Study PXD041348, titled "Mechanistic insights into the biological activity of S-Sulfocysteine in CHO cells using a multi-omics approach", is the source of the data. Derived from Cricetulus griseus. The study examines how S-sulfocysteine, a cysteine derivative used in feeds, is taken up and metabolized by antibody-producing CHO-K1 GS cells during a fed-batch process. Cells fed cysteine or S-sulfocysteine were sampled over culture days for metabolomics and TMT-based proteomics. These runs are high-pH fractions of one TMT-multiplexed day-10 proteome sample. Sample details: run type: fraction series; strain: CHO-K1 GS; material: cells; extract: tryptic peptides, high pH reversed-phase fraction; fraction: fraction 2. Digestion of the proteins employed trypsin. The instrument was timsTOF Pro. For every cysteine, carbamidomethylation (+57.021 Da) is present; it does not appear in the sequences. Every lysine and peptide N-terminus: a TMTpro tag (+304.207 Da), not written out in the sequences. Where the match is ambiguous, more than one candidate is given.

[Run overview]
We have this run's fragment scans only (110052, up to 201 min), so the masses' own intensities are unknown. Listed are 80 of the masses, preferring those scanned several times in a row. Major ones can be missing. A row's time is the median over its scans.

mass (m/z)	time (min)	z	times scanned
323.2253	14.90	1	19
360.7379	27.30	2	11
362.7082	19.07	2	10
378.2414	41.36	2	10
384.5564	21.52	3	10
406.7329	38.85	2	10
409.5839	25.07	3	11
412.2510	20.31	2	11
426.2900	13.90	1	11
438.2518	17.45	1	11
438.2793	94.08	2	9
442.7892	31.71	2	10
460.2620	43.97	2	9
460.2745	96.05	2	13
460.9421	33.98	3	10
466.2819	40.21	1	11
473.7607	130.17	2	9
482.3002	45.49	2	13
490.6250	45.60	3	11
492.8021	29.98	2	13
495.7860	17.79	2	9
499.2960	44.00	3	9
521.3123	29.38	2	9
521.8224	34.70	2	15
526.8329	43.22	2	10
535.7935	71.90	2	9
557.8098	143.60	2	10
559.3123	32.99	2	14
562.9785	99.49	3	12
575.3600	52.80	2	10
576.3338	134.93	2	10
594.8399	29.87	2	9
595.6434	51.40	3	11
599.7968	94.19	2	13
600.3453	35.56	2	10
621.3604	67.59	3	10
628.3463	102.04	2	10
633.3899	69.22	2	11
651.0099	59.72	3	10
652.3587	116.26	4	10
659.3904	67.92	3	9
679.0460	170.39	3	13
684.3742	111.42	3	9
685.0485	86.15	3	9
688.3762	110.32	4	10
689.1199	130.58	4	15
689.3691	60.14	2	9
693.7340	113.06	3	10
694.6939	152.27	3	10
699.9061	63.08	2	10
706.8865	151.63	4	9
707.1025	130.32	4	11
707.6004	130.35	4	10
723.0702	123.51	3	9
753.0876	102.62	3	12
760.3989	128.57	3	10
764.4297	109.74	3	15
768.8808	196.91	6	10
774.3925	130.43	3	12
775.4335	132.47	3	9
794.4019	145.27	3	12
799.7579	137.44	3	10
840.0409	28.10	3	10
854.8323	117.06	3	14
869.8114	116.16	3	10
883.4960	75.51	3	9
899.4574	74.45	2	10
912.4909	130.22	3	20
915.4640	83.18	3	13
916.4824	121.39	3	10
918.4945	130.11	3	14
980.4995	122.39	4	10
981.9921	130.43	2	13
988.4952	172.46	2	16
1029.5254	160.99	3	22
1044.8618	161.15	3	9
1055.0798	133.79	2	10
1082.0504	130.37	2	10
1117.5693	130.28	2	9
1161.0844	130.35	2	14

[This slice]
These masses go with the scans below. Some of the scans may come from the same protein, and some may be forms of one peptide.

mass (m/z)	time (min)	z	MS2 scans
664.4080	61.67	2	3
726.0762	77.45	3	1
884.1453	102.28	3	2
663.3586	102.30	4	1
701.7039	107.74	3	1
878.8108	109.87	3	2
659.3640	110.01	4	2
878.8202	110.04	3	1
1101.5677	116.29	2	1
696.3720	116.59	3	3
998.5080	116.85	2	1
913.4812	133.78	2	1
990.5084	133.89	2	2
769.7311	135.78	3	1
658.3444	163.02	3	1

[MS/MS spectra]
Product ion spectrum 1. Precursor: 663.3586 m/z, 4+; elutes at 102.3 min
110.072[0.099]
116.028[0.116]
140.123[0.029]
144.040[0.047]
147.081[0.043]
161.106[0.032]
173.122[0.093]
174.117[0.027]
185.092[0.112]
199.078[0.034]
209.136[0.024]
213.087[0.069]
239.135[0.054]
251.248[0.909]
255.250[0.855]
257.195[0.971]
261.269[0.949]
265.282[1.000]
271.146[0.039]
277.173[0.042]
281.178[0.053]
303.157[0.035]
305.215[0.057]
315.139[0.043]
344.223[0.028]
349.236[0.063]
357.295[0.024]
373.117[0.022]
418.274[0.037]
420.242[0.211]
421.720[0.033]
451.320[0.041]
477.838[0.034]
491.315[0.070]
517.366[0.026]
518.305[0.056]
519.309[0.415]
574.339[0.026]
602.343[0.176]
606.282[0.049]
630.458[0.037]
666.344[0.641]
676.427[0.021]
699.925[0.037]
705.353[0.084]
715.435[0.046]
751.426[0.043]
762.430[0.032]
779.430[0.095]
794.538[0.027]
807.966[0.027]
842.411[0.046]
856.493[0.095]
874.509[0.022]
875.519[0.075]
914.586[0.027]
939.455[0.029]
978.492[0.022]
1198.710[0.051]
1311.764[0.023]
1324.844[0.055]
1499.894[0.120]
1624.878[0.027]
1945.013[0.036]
Putative IDs:
- DVM(ox)ICPDTSLEDAKK 99%
Protein: protein deglycase (Park7, G3IEU2)
Fragment annotation:
* 451.320 = y1
* 477.838 = y3^2
* 699.925 = y7^2
* 1499.894 = y8
* 807.966 = y9^2
* 856.493 = y10^2
* 420.242 = b1
* 519.309 = b2
* 666.344 = b3
* 779.430 = b4
* 939.455 = b5
* 602.343 = b3-CH4SO
* 715.435 = b4-CH4SO
* 491.315 = a2
* 373.117 = internal CPD
* 305.215 = intact tag

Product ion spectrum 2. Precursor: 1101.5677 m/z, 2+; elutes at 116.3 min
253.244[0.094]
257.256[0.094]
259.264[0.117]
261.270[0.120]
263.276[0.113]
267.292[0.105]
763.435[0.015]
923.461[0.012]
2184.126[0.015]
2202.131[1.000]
Putative IDs:
- DVMICPDTSLEDAK 60%
Protein: protein deglycase (Park7, G3IEU2), if the peptide is right
Fragment annotation:
* 763.435 = b4
* 923.461 = b5
* 2202.131 = precursor

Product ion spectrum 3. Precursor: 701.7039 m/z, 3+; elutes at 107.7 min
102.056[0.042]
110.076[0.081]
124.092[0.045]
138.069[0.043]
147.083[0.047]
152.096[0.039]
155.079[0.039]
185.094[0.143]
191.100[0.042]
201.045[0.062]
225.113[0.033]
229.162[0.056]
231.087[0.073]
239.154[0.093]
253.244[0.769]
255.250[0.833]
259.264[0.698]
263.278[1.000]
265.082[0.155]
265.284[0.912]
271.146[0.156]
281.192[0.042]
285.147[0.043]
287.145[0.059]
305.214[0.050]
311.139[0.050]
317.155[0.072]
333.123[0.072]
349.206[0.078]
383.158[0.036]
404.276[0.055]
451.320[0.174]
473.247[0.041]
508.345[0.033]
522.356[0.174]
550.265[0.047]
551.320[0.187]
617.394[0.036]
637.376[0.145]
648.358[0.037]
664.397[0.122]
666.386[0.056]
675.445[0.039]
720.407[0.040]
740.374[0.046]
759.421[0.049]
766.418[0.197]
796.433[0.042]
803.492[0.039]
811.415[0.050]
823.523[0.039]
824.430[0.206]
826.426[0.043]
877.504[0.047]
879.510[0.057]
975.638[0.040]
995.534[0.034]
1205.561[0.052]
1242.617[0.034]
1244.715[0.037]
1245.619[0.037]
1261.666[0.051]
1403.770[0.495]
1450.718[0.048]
Putative IDs:
- VM(ox)ICPDTSLEDAK 99%
Protein: protein deglycase (Park7, G3IEU2)
Fragment annotation:
* 451.320 = y1
* 522.356 = y2
* 637.376 = y3
* 766.418 = y4
* 879.510 = y5
* 404.276 = b1
* 551.320 = b2
* 664.397 = b3
* 824.430 = b4
* 1261.666 = y9-H2O
* 796.433 = a4
* 102.056 = imm(E)
* 305.214 = intact tag

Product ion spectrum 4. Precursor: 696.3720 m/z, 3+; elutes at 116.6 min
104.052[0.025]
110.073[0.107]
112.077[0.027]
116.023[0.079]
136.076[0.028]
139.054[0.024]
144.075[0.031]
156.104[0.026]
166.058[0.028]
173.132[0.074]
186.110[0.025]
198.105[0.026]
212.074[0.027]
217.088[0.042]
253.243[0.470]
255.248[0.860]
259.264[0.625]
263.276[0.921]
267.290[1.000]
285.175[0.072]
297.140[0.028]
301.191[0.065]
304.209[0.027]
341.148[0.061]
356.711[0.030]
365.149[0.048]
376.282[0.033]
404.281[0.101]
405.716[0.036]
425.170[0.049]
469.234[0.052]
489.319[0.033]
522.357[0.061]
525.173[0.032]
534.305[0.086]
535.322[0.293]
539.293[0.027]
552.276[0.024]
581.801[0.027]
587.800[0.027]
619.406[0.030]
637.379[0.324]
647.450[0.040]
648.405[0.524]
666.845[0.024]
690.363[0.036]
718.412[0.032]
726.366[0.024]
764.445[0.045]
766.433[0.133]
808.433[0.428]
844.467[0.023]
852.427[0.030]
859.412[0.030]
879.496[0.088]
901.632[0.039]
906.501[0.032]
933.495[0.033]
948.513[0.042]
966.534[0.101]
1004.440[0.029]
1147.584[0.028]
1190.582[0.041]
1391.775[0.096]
Against scan 3, the neutral mass is about 16.00 Da lighter. Recurring here: scan 3's b1, y2, y3, y4 and y5. Moved by the same mass: scan 3's b2 to 535.322, b3 to 648.405, b4 to 808.433.
Putative IDs:
- VMICPDTSLEDAK 99%
Protein: protein deglycase (Park7, G3IEU2)
Fragment annotation:
* 522.357 = y2
* 637.379 = y3
* 766.433 = y4
* 879.496 = y5
* 966.534 = y6
* 534.305 = y7^2
* 404.281 = b1
* 535.322 = b2
* 648.405 = b3
* 808.433 = b4
* 1190.582 = b8-H2O
* 376.282 = a1
* 690.363 = precursor-H2O^3
* 104.052 = imm(M)

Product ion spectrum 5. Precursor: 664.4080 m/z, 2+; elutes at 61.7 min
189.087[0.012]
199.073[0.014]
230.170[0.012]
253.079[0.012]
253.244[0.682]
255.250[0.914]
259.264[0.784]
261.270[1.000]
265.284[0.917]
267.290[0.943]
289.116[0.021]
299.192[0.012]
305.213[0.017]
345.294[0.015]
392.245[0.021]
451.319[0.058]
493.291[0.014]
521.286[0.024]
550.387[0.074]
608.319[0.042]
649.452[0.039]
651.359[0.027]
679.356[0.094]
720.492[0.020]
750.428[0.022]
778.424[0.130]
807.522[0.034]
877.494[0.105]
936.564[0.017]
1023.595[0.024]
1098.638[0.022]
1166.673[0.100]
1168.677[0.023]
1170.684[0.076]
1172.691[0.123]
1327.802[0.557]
Putative IDs:
- SESAVVK 90%
Protein: protein deglycase (Park7, G3IEU2)
Fragment annotation:
* 451.319 = y1
* 550.387 = y2
* 649.452 = y3
* 720.492 = y4
* 807.522 = y5
* 936.564 = y6
* 392.245 = b1
* 521.286 = b2
* 608.319 = b3
* 679.356 = b4
* 778.424 = b5
* 877.494 = b6
* 493.291 = a2
* 651.359 = a4
* 750.428 = a5
* 1327.802 = precursor
* 305.213 = intact tag

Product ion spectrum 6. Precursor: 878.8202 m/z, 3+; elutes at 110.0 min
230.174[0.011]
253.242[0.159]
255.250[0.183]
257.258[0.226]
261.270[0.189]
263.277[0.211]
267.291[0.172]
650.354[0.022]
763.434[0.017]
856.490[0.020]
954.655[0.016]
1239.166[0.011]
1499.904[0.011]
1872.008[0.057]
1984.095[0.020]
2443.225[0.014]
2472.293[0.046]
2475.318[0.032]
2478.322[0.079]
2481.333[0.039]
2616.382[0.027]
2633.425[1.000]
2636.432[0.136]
Putative IDs:
- DVMICPDTSLEDAKK 90%
Protein: protein deglycase (Park7, G3IEU2)
Fragment annotation:
* 954.655 = y3
* 1499.904 = y8
* 856.490 = y10^2
* 1872.008 = y11
* 650.354 = b3
* 763.434 = b4

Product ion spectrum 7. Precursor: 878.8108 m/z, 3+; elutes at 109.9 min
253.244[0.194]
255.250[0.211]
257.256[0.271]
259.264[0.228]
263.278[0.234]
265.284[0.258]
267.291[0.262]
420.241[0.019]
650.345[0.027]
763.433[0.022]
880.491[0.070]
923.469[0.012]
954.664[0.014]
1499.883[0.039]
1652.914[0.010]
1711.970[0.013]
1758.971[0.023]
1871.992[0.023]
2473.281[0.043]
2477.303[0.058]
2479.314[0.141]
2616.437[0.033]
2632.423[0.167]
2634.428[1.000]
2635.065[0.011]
Same precursor as scan 6 and at about the same time. Recurring here: scan 6's b3, b4, y3, y8 and y11.
Putative IDs:
- DVMICPDTSLEDAKK 90%
Protein: protein deglycase (Park7, G3IEU2)
Fragment annotation:
* 954.664 = y3
* 1499.883 = y8
* 1711.970 = y10
* 1871.992 = y11
* 420.241 = b1
* 650.345 = b3
* 763.433 = b4
* 923.469 = b5
* 2634.428 = precursor

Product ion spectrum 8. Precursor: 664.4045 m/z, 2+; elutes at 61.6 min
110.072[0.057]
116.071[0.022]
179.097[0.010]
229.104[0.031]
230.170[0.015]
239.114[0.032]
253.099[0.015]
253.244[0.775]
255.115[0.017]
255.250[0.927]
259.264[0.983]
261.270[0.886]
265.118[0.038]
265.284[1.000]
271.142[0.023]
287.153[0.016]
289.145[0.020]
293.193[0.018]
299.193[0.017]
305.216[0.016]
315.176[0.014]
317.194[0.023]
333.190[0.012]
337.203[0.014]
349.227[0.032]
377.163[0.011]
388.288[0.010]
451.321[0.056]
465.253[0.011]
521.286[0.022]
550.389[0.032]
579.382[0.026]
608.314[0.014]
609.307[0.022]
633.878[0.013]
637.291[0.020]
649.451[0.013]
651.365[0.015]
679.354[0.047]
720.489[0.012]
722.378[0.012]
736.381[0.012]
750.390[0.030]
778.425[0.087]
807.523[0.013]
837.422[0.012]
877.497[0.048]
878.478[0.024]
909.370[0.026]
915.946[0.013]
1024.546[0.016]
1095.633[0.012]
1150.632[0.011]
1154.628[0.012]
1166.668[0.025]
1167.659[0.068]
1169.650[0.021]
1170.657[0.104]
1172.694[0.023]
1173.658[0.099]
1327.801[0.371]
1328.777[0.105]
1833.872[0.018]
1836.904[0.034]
The same precursor as scan 5 and at about the same time. Recurring here: scan 5's b4, b5, b6, y1, y2, y3, y4 and y5.
Putative IDs:
- SESAVVK 75%
Protein: protein deglycase (Park7, G3IEU2), if the peptide is right
Fragment annotation:
* 451.321 = y1
* 550.389 = y2
* 649.451 = y3
* 720.489 = y4
* 807.523 = y5
* 521.286 = b2
* 608.314 = b3
* 679.354 = b4
* 778.425 = b5
* 877.497 = b6
* 651.365 = a4
* 1327.801 = precursor

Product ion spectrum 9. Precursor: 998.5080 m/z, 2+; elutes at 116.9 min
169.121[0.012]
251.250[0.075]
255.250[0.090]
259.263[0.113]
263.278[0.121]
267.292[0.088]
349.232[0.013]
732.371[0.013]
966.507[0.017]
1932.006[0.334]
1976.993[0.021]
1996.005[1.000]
Putative IDs:
- GAEEMETVIPVDVM(ox)R 60%
Protein: protein deglycase (Park7, G3IEU2), if the peptide is right
Fragment annotation:
* 732.371 = y6
* 966.507 = precursor-CH4SO^2
* 1996.005 = precursor

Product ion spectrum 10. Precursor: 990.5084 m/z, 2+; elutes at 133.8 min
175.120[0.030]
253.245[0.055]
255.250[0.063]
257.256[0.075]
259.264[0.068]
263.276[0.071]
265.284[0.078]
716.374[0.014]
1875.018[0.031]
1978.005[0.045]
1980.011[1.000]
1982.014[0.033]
Putative IDs:
- GAEEMETVIPVDVMR 60%
Protein: protein deglycase (Park7, G3IEU2), if the peptide is right
Fragment annotation:
* 175.120 = y1
* 716.374 = y6
* 1980.011 = precursor

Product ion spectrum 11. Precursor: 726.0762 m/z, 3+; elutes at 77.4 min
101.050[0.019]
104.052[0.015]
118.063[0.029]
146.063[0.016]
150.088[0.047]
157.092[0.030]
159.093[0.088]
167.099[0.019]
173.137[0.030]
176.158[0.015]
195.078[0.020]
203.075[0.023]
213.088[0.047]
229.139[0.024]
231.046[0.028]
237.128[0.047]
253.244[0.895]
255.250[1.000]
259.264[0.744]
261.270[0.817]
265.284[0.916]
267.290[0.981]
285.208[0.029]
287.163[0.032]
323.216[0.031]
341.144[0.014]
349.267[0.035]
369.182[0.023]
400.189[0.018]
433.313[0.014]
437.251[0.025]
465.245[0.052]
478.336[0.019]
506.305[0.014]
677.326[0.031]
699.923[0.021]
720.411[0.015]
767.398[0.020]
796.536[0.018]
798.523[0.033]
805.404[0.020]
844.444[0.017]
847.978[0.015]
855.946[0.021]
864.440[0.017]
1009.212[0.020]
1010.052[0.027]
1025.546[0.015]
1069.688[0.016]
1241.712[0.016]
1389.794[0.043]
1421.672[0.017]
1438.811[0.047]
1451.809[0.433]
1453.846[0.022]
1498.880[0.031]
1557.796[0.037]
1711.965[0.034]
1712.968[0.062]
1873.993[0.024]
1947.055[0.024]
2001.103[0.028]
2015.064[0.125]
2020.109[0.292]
Putative IDs:
- CPDTSLEDAKK 30%
Protein: protein deglycase (Park7, G3IEU2), if the peptide is right
Fragment annotation:
* 1069.688 = y4
* 699.923 = y7^2
* 1711.965 = y10
* 465.245 = b1
* 677.326 = b3
* 847.978 = y10-NH3^2
* 437.251 = a1
* 1712.968 = y10 iso1

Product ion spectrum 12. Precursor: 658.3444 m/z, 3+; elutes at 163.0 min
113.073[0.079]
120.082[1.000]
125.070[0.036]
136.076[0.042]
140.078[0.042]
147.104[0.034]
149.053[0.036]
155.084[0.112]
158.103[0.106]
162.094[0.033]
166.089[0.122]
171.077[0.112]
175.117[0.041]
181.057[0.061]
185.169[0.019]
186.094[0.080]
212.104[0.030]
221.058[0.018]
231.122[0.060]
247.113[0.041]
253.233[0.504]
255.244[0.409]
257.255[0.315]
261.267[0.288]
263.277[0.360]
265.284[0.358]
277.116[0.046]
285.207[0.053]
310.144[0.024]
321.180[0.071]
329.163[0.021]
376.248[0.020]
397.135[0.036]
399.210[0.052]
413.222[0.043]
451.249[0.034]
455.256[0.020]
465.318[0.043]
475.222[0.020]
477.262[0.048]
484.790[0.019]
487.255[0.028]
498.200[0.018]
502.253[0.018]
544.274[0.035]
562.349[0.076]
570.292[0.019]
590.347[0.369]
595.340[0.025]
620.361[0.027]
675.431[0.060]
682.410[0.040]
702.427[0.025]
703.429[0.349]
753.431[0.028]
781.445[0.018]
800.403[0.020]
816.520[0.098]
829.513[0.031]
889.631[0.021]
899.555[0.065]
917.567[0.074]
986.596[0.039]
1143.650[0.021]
Putative IDs:
- DGLILTSQGPGTSFEF 85%
Protein: protein deglycase (Park7, G3IEU2)
Fragment annotation:
* 166.089 = y1
* 477.262 = b2
* 590.347 = b3
* 703.429 = b4
* 816.520 = b5
* 917.567 = b6
* 277.116 = y2-H2O
* 899.555 = b6-H2O
* 986.596 = b7-H2O
* 562.349 = a3
* 212.104 = internal GPG
* 120.082 = imm(F)

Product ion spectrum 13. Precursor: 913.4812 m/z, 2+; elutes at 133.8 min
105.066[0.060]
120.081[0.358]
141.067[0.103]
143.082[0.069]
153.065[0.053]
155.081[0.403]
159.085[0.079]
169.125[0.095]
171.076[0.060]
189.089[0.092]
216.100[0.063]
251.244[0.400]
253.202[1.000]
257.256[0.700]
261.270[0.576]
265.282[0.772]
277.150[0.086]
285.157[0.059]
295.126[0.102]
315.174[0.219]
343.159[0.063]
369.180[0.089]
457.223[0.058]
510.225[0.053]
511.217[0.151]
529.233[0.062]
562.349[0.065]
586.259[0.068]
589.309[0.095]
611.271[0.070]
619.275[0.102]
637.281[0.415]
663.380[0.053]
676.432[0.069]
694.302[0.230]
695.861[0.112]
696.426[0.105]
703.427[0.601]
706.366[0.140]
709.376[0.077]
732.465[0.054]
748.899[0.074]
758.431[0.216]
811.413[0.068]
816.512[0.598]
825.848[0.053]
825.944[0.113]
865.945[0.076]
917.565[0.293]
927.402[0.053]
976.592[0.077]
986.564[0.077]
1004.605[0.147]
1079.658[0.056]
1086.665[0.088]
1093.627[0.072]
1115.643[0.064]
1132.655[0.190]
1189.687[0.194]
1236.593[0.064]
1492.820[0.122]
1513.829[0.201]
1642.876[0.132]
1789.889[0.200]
Against scan 12, the neutral mass is about 147.06 Da lighter. Recurring here: scan 12's b4, b5 and b6.
Putative IDs:
- DGLILTSQGPGTSFE 99%
Protein: protein deglycase (Park7, G3IEU2)
Fragment annotation:
* 295.126 = y2
* 637.281 = y6
* 694.302 = y7
* 1236.593 = y12
* 703.427 = b4
* 816.512 = b5
* 917.565 = b6
* 1004.605 = b7
* 1132.655 = b8
* 1189.687 = b9
* 619.275 = y6-H2O
* 1115.643 = b8-NH3
* 1513.829 = b13-H2O
* 562.349 = a3
* 976.592 = a7
* 343.159 = internal PGTS
* 120.081 = imm(F)

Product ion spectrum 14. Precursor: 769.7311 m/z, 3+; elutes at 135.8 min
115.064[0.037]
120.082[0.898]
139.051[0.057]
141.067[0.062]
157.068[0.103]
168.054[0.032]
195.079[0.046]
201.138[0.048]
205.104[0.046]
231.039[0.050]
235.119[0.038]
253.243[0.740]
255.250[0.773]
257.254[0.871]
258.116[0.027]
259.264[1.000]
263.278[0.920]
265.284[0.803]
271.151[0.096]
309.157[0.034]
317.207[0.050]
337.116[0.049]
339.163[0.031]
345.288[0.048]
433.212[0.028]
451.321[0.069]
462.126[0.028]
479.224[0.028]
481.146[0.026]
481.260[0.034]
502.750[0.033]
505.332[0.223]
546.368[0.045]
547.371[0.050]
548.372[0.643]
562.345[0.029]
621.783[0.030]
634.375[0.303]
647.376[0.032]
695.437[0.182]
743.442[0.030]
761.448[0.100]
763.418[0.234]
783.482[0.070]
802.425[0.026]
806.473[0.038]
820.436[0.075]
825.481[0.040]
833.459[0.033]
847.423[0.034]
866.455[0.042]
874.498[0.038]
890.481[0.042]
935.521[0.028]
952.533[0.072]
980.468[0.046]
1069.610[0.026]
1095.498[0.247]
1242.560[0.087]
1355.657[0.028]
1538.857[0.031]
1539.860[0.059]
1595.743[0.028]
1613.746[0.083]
Putative IDs:
- SLEEGCDFIQEFPK 99%
Protein: Cytosolic Fe-S cluster assembly factor NUBP2 (Nubp2, G3HBP1)
Fragment annotation:
* 451.321 = y1
* 548.372 = y2
* 695.437 = y3
* 952.533 = y5
* 505.332 = b2
* 634.375 = b3
* 763.418 = b4
* 820.436 = b5
* 980.468 = b6
* 1095.498 = b7
* 1242.560 = b8
* 1355.657 = b9
* 806.473 = y4-H2O
* 935.521 = y5-NH3
* 802.425 = b5-H2O
* 1595.743 = b11-NH3
* 462.126 = internal EGCD
* 120.082 = imm(F)

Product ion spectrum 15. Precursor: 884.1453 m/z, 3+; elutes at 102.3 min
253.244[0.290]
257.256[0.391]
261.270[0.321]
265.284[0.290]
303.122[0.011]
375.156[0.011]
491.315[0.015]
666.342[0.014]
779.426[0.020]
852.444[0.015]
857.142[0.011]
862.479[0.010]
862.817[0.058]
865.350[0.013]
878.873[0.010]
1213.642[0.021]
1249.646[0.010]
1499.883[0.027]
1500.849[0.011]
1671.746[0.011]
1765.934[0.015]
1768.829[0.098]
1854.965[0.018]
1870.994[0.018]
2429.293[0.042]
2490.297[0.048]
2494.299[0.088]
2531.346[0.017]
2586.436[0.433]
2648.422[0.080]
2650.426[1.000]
Same neutral mass as scan 1, in a different charge state and at about the same time. The peaks in common include scan 1's b3, b4 and y8.
Putative IDs:
- DVM(ox)ICPDTSLEDAKK 60%
Protein: protein deglycase (Park7, G3IEU2), if the peptide is right
Fragment annotation:
* 1499.883 = y8
* 666.342 = b3
* 779.426 = b4
* 1854.965 = y11-NH3
* 491.315 = a2
* 862.817 = precursor-CH4SO^3
* 2650.426 = precursor

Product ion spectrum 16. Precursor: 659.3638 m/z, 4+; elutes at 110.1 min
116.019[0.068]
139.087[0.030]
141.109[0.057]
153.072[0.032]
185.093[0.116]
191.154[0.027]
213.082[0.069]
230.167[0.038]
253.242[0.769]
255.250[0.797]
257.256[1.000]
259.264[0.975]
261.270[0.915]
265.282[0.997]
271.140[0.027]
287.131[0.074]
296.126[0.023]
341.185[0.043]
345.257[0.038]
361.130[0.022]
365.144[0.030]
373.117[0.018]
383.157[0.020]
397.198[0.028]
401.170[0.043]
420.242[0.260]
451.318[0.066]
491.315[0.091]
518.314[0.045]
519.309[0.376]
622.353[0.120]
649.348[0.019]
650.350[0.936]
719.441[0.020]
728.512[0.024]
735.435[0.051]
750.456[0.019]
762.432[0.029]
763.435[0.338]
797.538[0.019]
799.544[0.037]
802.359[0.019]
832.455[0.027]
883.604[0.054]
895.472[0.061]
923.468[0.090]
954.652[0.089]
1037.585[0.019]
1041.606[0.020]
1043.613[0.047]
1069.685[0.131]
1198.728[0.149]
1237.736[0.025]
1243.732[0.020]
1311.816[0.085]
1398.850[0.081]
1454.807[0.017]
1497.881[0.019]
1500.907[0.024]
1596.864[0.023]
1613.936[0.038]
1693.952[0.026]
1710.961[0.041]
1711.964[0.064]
The same neutral mass as scan 6, at another charge and at about the same time. The peaks in common include scan 6's b3, b4 and y3.
Putative IDs:
- DVMICPDTSLEDAKK 99%
Protein: protein deglycase (Park7, G3IEU2)
Fragment annotation:
* 451.318 = y1
* 954.652 = y3
* 1069.685 = y4
* 1198.728 = y5
* 1311.816 = y6
* 1398.850 = y7
* 750.456 = y8^2
* 1711.964 = y10
* 420.242 = b1
* 519.309 = b2
* 650.350 = b3
* 763.435 = b4
* 923.468 = b5
* 1693.952 = y10-H2O
* 491.315 = a2
* 622.353 = a3
* 735.435 = a4
* 895.472 = a5
* 373.117 = internal CPD

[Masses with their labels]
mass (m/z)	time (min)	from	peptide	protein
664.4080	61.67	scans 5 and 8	SESAVVK	Park7
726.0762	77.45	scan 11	CPDTSLEDAKK (only a guess)	Park7, if the peptide is right
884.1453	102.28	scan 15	DVM(ox)ICPDTSLEDAKK (uncertain)	Park7, if the peptide is right
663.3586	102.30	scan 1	DVM(ox)ICPDTSLEDAKK	Park7
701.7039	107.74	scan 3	VM(ox)ICPDTSLEDAK	Park7
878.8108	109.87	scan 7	DVMICPDTSLEDAKK	Park7
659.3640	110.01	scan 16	DVMICPDTSLEDAKK	Park7
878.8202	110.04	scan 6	DVMICPDTSLEDAKK	Park7
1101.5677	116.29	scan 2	DVMICPDTSLEDAK (uncertain)	Park7, if the peptide is right
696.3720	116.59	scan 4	VMICPDTSLEDAK	Park7
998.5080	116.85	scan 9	GAEEMETVIPVDVM(ox)R (uncertain)	Park7, if the peptide is right
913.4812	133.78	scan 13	DGLILTSQGPGTSFE	Park7
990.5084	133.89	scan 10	GAEEMETVIPVDVMR (uncertain)	Park7, if the peptide is right
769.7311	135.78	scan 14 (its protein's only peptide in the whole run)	SLEEGCDFIQEFPK	Nubp2 (rests on one peptide)
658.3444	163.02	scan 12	DGLILTSQGPGTSFEF	Park7

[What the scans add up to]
- Scans 1, 3, 4, 5, 6, 7, 12, 13 and 16: 5 peptides of protein deglycase (Park7, G3IEU2). These scans cover residues 49-63, 83-89 and 149-164 of its 189 residues. Scans 2, 8, 9, 10, 11 and 15 may belong here too.